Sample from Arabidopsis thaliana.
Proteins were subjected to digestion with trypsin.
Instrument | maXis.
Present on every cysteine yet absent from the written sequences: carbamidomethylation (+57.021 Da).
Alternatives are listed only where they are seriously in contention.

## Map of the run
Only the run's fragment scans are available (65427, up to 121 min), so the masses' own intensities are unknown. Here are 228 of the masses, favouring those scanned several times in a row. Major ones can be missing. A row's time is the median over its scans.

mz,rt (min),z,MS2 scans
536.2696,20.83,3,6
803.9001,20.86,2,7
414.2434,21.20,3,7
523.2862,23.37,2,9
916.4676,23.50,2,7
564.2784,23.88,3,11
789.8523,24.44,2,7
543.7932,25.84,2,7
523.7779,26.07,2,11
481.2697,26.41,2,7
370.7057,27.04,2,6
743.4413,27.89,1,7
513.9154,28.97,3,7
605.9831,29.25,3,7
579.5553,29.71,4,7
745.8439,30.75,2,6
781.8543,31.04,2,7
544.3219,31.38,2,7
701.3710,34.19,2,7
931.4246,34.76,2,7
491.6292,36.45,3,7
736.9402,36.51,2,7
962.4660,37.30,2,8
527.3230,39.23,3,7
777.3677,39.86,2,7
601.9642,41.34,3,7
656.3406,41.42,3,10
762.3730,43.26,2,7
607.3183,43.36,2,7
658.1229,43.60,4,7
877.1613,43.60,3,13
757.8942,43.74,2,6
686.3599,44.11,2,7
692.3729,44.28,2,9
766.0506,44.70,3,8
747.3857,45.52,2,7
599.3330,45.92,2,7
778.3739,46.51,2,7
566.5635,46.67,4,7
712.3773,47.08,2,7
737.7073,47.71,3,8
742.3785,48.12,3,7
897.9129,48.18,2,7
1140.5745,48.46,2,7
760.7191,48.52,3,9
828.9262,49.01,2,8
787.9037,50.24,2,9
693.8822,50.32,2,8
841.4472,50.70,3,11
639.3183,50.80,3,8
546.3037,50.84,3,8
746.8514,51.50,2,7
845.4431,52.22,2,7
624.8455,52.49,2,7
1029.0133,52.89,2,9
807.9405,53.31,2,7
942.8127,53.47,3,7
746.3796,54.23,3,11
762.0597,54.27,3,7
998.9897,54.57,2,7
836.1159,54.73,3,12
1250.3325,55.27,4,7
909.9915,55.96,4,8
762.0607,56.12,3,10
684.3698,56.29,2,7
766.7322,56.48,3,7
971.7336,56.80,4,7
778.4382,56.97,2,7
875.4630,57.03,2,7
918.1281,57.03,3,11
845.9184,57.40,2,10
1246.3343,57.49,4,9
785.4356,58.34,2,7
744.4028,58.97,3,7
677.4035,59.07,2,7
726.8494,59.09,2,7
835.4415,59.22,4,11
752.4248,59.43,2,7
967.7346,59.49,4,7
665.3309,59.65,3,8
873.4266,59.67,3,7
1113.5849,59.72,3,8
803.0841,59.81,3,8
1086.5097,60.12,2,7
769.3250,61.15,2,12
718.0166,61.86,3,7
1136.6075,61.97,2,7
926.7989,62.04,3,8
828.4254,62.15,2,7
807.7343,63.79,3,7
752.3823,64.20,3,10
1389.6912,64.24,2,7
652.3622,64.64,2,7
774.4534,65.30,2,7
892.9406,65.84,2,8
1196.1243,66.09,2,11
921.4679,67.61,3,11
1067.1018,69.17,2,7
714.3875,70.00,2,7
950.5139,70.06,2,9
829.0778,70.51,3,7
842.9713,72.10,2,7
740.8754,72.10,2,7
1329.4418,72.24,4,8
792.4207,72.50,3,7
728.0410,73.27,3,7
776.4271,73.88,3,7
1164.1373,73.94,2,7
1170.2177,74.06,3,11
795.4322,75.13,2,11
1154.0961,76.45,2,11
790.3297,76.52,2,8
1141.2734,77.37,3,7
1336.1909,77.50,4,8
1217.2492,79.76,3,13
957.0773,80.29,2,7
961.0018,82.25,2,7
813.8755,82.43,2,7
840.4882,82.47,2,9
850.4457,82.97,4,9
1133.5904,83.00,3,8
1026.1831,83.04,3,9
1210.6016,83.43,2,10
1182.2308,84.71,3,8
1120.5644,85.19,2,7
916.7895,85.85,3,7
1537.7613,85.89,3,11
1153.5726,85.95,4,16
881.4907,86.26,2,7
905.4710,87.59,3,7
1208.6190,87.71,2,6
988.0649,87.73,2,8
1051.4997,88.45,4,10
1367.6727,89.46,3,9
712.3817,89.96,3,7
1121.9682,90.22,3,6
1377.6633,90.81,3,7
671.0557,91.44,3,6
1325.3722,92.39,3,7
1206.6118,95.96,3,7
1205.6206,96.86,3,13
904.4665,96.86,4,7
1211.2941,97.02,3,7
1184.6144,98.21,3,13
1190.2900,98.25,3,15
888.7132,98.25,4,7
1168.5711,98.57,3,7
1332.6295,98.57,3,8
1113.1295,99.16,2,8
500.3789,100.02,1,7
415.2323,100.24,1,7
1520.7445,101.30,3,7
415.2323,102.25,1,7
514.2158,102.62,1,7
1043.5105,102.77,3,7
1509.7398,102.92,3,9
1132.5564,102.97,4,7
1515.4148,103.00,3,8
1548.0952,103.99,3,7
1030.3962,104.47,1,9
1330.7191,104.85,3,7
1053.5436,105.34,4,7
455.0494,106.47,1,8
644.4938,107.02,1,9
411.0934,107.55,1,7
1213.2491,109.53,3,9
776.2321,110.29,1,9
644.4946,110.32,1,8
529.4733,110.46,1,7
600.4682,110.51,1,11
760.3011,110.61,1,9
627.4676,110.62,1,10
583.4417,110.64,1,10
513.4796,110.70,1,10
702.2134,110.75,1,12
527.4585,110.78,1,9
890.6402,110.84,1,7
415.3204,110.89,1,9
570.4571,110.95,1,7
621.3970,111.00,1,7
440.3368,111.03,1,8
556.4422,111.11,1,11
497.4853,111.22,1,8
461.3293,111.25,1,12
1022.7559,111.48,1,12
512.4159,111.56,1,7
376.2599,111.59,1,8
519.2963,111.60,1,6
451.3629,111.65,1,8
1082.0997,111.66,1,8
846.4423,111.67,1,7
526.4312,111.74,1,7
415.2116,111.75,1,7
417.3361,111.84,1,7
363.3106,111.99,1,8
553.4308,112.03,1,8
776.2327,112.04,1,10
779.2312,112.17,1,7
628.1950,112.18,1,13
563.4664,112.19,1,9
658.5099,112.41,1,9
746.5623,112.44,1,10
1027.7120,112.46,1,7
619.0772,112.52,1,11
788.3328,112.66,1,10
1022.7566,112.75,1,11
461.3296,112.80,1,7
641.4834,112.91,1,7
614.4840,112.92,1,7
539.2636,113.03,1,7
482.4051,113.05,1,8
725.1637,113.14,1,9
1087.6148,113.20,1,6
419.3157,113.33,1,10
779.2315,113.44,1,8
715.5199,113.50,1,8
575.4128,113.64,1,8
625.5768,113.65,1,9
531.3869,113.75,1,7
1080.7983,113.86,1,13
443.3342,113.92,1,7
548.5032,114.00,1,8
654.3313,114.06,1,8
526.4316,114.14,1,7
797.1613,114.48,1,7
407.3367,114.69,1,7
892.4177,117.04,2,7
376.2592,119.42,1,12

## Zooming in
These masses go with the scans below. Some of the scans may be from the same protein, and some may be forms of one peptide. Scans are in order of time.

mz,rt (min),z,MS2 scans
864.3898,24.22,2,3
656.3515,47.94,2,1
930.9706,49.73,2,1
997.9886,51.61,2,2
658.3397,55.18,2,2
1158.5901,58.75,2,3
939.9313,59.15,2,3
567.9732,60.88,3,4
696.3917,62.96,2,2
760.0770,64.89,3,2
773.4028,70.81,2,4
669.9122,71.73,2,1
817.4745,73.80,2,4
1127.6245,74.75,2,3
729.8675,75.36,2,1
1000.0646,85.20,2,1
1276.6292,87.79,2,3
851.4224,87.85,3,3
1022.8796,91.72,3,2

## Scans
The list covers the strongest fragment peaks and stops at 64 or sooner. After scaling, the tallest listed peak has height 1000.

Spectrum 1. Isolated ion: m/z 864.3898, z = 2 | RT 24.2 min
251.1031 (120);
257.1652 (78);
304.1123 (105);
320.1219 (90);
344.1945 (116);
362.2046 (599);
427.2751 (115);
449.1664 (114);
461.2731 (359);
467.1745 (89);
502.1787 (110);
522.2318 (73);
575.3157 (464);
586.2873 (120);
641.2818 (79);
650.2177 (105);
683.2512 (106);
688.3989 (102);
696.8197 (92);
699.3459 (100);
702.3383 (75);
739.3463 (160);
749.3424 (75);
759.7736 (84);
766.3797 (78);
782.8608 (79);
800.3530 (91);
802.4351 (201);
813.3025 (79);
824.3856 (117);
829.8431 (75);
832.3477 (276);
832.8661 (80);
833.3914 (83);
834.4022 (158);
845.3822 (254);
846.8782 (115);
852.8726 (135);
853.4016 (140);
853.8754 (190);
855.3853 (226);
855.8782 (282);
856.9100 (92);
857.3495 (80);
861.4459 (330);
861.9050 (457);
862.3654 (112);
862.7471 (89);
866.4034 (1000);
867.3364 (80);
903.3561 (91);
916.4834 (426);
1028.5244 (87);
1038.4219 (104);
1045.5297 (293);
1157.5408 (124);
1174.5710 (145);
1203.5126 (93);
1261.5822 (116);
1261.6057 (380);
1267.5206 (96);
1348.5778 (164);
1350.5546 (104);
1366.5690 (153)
What each peak is: 362.2046 is y3; 461.2731 is y4; 575.3157 is y5; 688.3989 is y6; 802.4351 is y7; 916.4834 is y8; 1045.5297 is y9; 1174.5710 is y10; 1261.6057 is y11; 739.3463 is y13^2+; 782.8608 is y14^2+; 251.1031 is b2; 467.1745 is b4; 683.2512 is b6; 1267.5206 is b11; 1366.5690 is b12; 344.1945 is y3-H2O; 1157.5408 is y10-NH3; 320.1219 is b3-H2O; 449.1664 is b4-H2O; 1348.5778 is b12-H2O; 855.3853 is precursor-H2O^2+; 855.8782 is precursor-NH3^2+; 304.1123 is int. SSE
Interpretation: YSSESEENNLNVSQK 99%

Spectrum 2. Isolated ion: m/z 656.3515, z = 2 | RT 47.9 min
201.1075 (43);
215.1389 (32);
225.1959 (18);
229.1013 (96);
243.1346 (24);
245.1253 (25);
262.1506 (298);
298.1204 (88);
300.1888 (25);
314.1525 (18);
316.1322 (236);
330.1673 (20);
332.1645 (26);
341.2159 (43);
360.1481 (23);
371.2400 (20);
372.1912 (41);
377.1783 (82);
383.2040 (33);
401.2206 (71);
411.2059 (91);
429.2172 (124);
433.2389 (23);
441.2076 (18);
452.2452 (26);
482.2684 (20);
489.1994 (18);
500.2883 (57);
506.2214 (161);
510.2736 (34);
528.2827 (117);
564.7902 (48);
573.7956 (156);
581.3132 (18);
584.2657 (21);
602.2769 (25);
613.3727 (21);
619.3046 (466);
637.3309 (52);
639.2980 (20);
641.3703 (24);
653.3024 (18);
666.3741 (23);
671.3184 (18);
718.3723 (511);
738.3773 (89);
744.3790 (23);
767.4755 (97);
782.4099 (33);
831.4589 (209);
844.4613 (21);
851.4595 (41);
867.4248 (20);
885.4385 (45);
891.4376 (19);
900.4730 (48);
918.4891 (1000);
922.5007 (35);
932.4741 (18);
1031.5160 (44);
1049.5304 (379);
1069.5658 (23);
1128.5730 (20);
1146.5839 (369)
What each peak is: 452.2452 is y4; 637.3309 is y6; 738.3773 is y7; 851.4595 is y8; 922.5007 is y9; 1069.5658 is y10; 243.1346 is b2; 372.1912 is b3-H2O; 215.1389 is a2
Interpretation: EIFAITGQTGFK 90%

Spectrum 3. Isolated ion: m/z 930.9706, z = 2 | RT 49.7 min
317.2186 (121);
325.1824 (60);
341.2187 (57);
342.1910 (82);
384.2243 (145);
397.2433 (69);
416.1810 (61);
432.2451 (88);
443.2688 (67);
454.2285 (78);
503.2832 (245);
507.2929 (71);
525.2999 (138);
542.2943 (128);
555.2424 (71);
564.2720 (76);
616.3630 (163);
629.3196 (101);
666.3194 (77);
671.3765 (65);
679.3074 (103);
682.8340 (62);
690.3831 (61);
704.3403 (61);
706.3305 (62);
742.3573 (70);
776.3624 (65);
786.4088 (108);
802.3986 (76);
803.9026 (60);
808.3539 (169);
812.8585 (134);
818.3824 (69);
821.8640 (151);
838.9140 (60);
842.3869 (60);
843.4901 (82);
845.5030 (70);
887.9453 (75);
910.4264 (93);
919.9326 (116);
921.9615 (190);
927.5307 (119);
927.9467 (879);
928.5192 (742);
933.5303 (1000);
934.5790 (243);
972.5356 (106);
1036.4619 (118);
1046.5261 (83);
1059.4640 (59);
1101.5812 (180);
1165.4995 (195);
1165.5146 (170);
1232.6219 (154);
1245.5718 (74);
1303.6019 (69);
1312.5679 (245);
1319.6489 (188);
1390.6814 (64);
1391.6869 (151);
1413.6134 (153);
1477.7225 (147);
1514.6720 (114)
What each peak is: 317.2186 is y3; 432.2451 is y4; 503.2832 is y5; 616.3630 is y6; 843.4901 is y8; 972.5356 is y9; 1101.5812 is y10; 1232.6219 is y11; 1319.6489 is y12; 1390.6814 is y13; 1477.7225 is y14; 838.9140 is y16^2+; 384.2243 is b4; 542.2943 is b6; 629.3196 is b7; 1245.5718 is b12; 454.2285 is b5-NH3; 742.3573 is b8-H2O; 921.9615 is precursor-H2O^2+; 341.2187 is int. QVI
Interpretation: ALAQSASMEEQVIADGLK 99%

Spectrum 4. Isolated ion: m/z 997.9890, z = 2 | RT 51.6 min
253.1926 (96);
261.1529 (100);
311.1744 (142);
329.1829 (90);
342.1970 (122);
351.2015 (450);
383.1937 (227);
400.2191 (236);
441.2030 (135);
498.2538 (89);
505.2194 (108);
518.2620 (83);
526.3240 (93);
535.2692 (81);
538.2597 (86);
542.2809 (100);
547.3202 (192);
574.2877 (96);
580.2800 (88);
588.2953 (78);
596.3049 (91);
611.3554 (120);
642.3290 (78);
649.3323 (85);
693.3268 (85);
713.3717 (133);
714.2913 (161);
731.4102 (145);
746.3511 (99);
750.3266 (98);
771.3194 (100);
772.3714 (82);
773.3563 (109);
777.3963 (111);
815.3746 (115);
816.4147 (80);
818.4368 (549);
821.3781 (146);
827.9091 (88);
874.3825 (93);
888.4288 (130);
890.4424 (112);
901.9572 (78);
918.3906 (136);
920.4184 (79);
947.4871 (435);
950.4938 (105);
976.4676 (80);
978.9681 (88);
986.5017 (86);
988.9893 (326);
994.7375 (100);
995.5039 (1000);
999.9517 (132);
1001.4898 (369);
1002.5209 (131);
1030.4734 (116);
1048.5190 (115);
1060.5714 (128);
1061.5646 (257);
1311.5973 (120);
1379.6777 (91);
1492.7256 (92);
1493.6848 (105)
What each peak is: 351.2015 is y3; 547.3202 is y5; 731.4102 is y7; 818.4368 is y8; 947.4871 is y9; 1060.5714 is y10; 1379.6777 is y13; 890.4424 is y17^2+; 329.1829 is b3; 400.2191 is b4; 746.3511 is y14-NH3^2+; 311.1744 is b3-H2O; 383.1937 is b4-NH3; 714.2913 is b7-NH3; 771.3194 is b8-NH3; 918.3906 is b9-NH3; 1030.4734 is b10-H2O; 988.9893 is precursor-H2O^2+
Interpretation: QSLASEDGFIESPSPVGFK 99%

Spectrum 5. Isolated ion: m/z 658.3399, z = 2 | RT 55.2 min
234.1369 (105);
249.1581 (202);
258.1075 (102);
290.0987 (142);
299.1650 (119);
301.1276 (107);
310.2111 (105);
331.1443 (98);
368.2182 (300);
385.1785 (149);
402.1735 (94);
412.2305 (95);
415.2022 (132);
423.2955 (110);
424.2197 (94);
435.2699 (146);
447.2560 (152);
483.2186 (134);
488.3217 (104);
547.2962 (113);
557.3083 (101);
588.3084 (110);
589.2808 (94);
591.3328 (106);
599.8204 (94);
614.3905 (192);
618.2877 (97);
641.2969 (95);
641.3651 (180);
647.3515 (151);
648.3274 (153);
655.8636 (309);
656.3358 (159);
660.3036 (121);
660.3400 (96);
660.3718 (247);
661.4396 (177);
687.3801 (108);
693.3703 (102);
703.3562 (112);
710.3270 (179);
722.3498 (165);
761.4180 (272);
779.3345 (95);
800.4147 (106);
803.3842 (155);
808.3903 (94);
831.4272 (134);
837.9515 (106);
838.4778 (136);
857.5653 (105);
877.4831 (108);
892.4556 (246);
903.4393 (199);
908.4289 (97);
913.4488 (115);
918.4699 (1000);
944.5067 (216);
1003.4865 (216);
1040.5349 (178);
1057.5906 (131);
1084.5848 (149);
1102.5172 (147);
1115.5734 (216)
What each peak is: 648.3274 is y6; 761.4180 is y7; 892.4556 is y8; 424.2197 is b3; 249.1581 is a2
Interpretation: YIFMLSSDIAR 90%

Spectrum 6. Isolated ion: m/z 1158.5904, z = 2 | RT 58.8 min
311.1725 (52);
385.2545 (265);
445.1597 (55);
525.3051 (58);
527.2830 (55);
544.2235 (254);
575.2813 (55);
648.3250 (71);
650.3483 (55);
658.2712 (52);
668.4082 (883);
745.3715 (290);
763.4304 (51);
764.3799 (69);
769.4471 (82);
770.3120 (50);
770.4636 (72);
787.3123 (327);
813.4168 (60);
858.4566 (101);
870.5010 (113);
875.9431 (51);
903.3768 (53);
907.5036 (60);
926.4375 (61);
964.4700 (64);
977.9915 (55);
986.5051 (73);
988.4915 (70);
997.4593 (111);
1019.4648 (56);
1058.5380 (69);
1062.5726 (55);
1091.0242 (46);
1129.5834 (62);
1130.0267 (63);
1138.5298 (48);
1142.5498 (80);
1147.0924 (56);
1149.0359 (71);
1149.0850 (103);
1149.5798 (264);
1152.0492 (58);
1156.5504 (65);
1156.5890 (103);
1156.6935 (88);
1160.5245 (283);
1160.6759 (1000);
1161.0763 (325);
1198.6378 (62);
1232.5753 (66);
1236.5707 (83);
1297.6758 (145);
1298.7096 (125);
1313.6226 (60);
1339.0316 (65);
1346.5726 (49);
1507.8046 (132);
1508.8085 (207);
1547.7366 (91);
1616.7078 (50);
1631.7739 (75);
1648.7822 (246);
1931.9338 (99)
What each peak is: 385.2545 is y3; 668.4082 is y6; 769.4471 is y7; 870.5010 is y8; 1198.6378 is y11; 575.2813 is b5; 1019.4648 is b9; 1547.7366 is b14; 1648.7822 is b15; 1931.9338 is b18; 1507.8046 is y14-H2O; 1508.8085 is y14-NH3; 1631.7739 is b15-NH3; 1149.5798 is precursor-H2O^2+
Interpretation: QTMLTTDDLVDNVTTPSVPIR 90%

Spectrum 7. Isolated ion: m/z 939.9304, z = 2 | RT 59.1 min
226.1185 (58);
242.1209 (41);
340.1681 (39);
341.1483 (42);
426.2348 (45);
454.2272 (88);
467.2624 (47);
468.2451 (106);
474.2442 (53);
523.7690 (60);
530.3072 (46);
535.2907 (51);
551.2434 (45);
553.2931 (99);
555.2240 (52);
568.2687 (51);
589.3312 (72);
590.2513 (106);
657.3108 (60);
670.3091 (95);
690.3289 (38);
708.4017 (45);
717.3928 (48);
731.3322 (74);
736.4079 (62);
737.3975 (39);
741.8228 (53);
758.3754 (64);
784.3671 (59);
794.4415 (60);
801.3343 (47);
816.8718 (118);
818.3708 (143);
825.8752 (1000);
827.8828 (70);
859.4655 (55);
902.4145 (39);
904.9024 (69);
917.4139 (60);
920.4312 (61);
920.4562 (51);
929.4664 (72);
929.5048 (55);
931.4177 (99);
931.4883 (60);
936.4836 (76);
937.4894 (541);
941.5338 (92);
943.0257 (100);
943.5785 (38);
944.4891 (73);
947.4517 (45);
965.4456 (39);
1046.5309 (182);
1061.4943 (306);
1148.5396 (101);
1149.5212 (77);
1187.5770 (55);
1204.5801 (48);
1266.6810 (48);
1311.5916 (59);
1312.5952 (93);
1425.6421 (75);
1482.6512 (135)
What each peak is: 468.2451 is y4; 670.3091 is y6; 1061.4943 is y9; 1148.5396 is y10; 1311.5916 is y11; 1425.6421 is y12; 1482.6512 is y13; 741.8228 is y13^2+; 825.8752 is y15^2+; 454.2272 is b5; 568.2687 is b6; 731.3322 is b7; 818.3708 is b8; 816.8718 is y15-H2O^2+; 551.2434 is b6-NH3; 801.3343 is b8-NH3; 426.2348 is a5; 931.4177 is precursor-NH3^2+; 226.1185 is int. PAG; 1312.5952 is y11 isotope
Interpretation: DLPAGNYSPFFSDSYAK 99%

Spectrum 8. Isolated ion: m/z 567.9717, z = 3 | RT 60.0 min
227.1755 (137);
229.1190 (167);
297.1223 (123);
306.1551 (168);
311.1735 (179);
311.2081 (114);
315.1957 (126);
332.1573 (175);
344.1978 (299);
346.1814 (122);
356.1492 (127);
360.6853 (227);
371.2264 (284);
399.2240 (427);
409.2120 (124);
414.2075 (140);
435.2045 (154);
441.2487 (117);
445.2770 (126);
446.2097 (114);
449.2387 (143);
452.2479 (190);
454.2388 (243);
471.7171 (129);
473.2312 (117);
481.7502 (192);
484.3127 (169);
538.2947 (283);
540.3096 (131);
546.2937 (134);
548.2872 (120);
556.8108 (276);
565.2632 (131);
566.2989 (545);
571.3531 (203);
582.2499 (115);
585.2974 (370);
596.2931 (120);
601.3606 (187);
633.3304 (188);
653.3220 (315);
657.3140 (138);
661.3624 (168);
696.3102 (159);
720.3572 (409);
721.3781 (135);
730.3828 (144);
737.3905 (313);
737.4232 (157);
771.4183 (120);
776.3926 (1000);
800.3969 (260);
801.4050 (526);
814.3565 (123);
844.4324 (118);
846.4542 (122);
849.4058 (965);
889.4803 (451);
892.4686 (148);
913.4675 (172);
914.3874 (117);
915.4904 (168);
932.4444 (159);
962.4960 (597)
What each peak is: 546.2937 is y4; 633.3304 is y5; 720.3572 is y6; 360.6853 is y6^2+; 849.4058 is y7; 962.4960 is y8; 481.7502 is y8^2+; 538.2947 is y9^2+; 454.2388 is y12^3+; 737.3905 is y13^2+; 229.1190 is b2; 473.2312 is y8-NH3^2+; 399.2240 is int. LLDG
Interpretation: DLLDGLLLESSENKR 99%

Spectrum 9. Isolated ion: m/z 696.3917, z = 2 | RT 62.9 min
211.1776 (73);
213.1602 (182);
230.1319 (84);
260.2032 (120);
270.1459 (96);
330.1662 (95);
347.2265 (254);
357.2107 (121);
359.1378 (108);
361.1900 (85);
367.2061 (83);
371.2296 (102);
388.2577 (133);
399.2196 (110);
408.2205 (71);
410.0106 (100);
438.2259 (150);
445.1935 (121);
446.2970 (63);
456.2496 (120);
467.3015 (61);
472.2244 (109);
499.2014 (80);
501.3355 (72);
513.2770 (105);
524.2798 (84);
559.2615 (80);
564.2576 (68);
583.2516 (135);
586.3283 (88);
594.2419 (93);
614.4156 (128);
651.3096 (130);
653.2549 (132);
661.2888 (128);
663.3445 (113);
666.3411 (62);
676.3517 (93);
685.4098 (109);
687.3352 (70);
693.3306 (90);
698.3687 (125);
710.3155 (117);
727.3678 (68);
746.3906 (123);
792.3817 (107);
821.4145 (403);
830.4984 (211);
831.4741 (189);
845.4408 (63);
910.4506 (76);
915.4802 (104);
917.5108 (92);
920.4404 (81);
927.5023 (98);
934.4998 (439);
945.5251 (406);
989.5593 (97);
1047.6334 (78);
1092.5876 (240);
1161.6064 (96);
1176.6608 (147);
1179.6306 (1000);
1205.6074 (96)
What each peak is: 388.2577 is y3; 501.3355 is y4; 614.4156 is y5; 830.4984 is y7; 945.5251 is y8; 1092.5876 is y9; 1179.6306 is y10; 213.1602 is b2; 663.3445 is b6; 371.2296 is y3-NH3; 927.5023 is y8-H2O; 1161.6064 is y10-H2O; 330.1662 is int. TDL; 445.1935 is int. DTDL
Interpretation: VLSFDTDLLQLK 99%

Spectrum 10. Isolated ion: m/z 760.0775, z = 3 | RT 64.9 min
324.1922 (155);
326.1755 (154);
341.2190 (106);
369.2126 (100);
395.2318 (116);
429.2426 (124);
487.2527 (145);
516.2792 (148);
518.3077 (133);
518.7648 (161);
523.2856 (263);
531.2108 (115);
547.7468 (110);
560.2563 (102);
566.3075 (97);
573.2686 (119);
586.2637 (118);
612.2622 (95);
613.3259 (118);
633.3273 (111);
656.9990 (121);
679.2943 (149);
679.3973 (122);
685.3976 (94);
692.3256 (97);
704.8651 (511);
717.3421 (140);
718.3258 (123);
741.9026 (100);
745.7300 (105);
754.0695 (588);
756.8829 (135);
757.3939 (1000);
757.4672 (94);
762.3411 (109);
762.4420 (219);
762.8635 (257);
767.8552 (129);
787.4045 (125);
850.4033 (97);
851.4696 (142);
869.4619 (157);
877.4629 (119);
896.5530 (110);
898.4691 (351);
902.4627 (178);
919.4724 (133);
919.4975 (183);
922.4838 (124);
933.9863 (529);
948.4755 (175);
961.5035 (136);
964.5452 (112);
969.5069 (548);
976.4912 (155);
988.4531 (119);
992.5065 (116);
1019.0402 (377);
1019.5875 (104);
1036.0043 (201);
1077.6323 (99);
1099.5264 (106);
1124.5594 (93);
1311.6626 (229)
What each peak is: 429.2426 is y4; 566.3075 is y5; 679.3973 is y6; 518.7648 is y9^2+; 756.8829 is y13^2+; 898.4691 is y16^2+; 933.9863 is y17^2+; 969.5069 is y18^2+; 1019.0402 is y19^2+; 341.2190 is b3; 324.1922 is b3-NH3; 395.2318 is b4-NH3; 523.2856 is b6-NH3; 964.5452 is b10-H2O; 1077.6323 is b11-H2O; 754.0695 is precursor-H2O^3+
Interpretation: QLVAAGILSELFENNIHQGPK 90%

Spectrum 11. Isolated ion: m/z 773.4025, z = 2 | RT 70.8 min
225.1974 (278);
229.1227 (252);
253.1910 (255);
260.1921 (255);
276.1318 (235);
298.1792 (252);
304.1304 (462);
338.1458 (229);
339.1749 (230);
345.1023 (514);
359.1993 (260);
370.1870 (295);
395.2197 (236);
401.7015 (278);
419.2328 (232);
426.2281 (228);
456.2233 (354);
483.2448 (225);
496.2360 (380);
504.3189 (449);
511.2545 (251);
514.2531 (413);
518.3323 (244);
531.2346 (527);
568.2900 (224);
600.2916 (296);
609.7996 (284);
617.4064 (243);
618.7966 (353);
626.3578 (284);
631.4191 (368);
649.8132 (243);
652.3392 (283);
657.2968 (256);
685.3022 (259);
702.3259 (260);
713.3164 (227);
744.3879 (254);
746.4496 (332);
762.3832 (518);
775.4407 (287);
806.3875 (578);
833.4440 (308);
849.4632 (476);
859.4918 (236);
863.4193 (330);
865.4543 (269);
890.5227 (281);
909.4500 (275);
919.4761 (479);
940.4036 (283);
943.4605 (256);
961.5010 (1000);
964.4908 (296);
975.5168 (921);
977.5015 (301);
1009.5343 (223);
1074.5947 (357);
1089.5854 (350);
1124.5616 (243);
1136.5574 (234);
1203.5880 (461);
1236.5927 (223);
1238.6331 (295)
What each peak is: 806.3875 is y7; 919.4761 is y8; 1089.5854 is y10; 229.1227 is b2; 514.2531 is b5; 496.2360 is b5-H2O
Interpretation: DLLDGLLLESSENK 90%

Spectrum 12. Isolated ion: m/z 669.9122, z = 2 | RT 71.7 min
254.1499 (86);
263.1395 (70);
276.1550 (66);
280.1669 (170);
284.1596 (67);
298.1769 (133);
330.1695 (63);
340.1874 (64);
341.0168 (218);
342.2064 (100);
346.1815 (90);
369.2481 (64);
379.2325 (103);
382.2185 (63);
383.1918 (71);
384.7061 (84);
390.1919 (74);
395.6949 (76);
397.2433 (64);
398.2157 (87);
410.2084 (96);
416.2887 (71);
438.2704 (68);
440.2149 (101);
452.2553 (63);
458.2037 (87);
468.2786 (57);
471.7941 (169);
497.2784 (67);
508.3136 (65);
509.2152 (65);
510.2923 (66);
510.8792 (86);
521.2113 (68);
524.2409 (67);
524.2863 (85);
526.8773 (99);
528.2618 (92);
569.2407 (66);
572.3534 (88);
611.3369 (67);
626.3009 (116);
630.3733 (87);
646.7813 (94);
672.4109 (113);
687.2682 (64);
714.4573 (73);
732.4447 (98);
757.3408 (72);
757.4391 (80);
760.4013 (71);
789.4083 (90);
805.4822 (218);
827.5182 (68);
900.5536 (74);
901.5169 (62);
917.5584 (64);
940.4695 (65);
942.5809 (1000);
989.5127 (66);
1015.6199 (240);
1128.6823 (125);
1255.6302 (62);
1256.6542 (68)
What each peak is: 732.4447 is y6; 942.5809 is y8; 471.7941 is y8^2+; 1128.6823 is y10; 298.1769 is b3; 397.2433 is b4; 827.5182 is y7-H2O; 280.1669 is b3-H2O; 379.2325 is b4-H2O; 369.2481 is a4; 284.1596 is int. PSV
Interpretation: LPSVPLILSMLR 90%

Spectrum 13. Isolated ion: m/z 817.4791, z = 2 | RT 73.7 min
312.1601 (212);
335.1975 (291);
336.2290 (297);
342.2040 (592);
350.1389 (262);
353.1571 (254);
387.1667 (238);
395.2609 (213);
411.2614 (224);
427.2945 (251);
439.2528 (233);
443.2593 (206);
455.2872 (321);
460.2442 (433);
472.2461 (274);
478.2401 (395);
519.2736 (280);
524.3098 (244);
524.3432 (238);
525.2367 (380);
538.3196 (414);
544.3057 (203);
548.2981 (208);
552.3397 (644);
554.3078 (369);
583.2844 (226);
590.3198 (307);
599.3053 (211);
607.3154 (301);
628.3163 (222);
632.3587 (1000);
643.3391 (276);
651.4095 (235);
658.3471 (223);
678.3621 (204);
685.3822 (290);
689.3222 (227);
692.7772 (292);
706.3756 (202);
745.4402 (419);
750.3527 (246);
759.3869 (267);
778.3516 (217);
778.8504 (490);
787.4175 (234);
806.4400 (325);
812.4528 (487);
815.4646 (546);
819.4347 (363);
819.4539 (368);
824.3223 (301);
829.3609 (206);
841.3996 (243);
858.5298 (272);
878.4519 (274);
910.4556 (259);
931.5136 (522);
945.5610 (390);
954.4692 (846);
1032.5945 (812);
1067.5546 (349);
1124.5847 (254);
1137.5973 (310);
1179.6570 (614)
What each peak is: 335.1975 is y3; 632.3587 is y6; 745.4402 is y7; 858.5298 is y8; 945.5610 is y9; 1032.5945 is y10; 1179.6570 is y11; 342.2040 is b3; 455.2872 is b4; 427.2945 is a4; 411.2614 is int. SLLP
Interpretation: VLELFSSLLPSITSK 90%

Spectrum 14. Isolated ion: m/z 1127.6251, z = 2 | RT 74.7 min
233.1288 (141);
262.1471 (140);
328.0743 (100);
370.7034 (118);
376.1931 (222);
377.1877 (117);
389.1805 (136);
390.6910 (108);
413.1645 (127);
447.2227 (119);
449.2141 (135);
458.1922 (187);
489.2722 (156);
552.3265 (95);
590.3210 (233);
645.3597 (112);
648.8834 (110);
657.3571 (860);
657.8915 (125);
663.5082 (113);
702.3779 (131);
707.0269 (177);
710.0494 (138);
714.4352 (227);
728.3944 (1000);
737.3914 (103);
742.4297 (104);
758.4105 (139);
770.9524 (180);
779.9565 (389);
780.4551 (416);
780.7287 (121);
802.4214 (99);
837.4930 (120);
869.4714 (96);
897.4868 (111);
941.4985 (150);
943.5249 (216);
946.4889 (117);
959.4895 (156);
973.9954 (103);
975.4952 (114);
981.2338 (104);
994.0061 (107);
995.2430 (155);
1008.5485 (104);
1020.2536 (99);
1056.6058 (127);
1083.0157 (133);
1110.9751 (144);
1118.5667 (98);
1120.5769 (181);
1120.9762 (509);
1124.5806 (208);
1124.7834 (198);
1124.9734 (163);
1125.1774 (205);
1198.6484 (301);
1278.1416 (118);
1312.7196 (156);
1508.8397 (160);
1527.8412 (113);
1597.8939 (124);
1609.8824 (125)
What each peak is: 447.2227 is y4; 657.3571 is y6; 728.3944 is y7; 1198.6484 is y12; 1609.8824 is y16; 645.3597 is b6; 702.3779 is b7; 943.5249 is b9; 1056.6058 is b10; 1312.7196 is b13; 1597.8939 is b16; 1124.5806 is y11-NH3; 1508.8397 is b15-H2O
Interpretation: VAIFDVGQLIGQATIAPINADK 90%

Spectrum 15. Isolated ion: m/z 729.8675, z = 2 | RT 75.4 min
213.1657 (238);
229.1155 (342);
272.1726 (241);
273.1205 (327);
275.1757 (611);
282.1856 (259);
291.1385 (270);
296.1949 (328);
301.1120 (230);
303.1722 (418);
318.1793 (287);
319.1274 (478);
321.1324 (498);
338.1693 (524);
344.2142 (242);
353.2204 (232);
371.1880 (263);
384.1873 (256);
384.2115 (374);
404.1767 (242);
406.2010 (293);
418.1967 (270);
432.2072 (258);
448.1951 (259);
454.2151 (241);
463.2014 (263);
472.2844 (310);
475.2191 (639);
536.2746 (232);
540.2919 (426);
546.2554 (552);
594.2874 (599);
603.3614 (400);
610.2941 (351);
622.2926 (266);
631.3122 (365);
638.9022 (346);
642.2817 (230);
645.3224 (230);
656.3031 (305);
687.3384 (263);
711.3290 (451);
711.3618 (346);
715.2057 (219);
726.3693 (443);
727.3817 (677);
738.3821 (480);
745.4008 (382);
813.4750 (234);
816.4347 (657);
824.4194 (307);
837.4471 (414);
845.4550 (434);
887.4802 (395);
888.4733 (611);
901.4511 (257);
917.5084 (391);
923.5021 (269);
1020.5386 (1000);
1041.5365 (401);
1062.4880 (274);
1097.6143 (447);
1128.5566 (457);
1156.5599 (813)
What each peak is: 738.3821 is y6; 837.4471 is y7; 1041.5365 is y9; 1156.5599 is y10; 303.1722 is b2; 418.1967 is b3; 475.2191 is b4; 622.2926 is b5; 275.1757 is a2
Interpretation: (+26)-IYDGFVSFVTER 40%; else anything else 60%

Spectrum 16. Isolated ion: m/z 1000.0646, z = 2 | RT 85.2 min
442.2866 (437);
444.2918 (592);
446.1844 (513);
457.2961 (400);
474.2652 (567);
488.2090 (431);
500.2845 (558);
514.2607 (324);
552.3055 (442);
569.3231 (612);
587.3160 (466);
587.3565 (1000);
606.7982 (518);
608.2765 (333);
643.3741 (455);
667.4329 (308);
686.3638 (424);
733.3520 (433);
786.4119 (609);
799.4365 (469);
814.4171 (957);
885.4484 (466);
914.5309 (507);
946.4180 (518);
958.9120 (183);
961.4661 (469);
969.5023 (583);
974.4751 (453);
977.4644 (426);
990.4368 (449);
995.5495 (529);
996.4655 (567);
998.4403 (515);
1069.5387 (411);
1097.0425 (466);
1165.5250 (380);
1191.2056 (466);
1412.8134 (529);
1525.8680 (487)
What each peak is: 500.2845 is y4; 587.3160 is y5; 786.4119 is y7; 1525.8680 is y14; 474.2652 is b4; 587.3565 is b5; 914.5309 is b8; 1412.8134 is b13
Interpretation: VLNFLVDLLSVAQSPDLR 90%

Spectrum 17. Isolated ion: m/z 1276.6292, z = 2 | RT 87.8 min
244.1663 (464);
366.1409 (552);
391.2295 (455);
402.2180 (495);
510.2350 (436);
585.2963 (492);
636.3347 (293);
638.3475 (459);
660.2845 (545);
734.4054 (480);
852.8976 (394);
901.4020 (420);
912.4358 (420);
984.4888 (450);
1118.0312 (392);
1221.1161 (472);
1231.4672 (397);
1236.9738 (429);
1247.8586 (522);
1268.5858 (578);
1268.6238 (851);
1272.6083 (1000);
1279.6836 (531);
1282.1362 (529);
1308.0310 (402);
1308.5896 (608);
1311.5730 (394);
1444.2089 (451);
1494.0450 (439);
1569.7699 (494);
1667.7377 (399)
What each peak is: 244.1663 is y2; 391.2295 is y3; 912.4358 is y8; 901.4020 is b8; 1569.7699 is b15
Interpretation: DVQSIENDGSLLQAVASFTDAFPK 60%; else anything else 40%

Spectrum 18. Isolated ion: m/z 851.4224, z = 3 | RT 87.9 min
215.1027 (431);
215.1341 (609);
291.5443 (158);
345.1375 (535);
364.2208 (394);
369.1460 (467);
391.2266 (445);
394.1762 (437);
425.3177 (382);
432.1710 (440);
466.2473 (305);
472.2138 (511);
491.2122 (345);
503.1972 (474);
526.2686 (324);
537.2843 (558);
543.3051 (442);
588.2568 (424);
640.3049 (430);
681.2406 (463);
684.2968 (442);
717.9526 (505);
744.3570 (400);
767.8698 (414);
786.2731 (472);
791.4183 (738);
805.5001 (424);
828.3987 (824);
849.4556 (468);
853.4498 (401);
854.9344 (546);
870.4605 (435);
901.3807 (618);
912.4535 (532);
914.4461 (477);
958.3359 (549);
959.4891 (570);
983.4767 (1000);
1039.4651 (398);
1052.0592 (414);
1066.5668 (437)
What each peak is: 391.2266 is y3; 912.4535 is y8; 983.4767 is y9; 215.1027 is b2; 901.3807 is b8
Interpretation: DVQSIENDGSLLQAVASFTDAFPK 60%; else anything else 40%

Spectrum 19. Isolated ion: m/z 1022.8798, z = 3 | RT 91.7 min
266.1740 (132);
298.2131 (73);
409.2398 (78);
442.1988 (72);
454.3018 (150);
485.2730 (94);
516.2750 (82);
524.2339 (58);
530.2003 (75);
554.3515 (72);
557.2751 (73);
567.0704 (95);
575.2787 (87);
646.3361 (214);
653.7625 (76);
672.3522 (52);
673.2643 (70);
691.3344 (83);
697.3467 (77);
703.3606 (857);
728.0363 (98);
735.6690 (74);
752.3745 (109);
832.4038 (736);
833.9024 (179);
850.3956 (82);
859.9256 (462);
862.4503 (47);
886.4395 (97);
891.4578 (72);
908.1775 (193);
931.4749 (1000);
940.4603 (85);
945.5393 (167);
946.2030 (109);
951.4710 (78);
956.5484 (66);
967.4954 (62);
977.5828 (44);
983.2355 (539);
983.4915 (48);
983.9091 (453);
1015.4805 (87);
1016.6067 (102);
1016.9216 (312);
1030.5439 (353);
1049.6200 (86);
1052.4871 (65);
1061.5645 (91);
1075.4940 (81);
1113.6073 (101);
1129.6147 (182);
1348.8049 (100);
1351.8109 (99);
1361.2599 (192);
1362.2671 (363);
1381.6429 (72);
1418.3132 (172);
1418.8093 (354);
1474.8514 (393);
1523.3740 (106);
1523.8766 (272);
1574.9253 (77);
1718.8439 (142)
What each peak is: 752.3745 is y5; 1718.8439 is y14; 859.9256 is y14^2+; 454.3018 is b4; 1348.8049 is b13; 886.4395 is y15-H2O^2+
Interpretation: NILIGVLNQLQAAPEQVVEDLGWDYIR 25%; else anything else 75%

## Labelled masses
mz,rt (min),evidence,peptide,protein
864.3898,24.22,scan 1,YSSESEENNLNVSQK,BIG
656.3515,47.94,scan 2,EIFAITGQTGFK,BIG
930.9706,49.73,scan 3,ALAQSASMEEQVIADGLK,BIG
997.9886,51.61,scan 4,QSLASEDGFIESPSPVGFK,BIG
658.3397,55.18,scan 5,YIFMLSSDIAR,BIG
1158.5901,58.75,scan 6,QTMLTTDDLVDNVTTPSVPIR,BIG
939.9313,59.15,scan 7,DLPAGNYSPFFSDSYAK,BIG
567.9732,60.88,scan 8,DLLDGLLLESSENKR,BIG
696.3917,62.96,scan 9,VLSFDTDLLQLK,BIG
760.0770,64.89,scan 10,QLVAAGILSELFENNIHQGPK,BIG
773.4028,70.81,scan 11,DLLDGLLLESSENK,BIG
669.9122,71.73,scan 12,LPSVPLILSMLR,BIG
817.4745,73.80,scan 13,VLELFSSLLPSITSK,BIG
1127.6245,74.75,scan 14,VAIFDVGQLIGQATIAPINADK,BIG
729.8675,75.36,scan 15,(+26)-IYDGFVSFVTER (only a guess),"BIG, if the peptide is right"
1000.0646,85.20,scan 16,VLNFLVDLLSVAQSPDLR,BIG
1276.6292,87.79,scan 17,DVQSIENDGSLLQAVASFTDAFPK (uncertain),"BIG, if the peptide is right"
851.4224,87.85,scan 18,DVQSIENDGSLLQAVASFTDAFPK (uncertain),"BIG, if the peptide is right"
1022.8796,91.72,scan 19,NILIGVLNQLQAAPEQVVEDLGWDYIR (only a guess),"BIG, if the peptide is right"

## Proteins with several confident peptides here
- Scans 1, 2, 3, 4, 5, 6, 7, 8, 9, 10, 11, 12, 13, 14 and 16: 15 peptides of Auxin transport protein BIG (BIG, Q9SRU2). These scans cover residues 900-910, 1319-1336, 1717-1731, 1749-1760, 1812-1833, 2194-2212, 2336-2353, 2575-2595, 2935-2951, 3688-3708, 3848-3862, 4103-4117, 4546-4557 and 4568-4579 of its 5098 residues. Scans 15, 17, 18 and 19 may belong here too.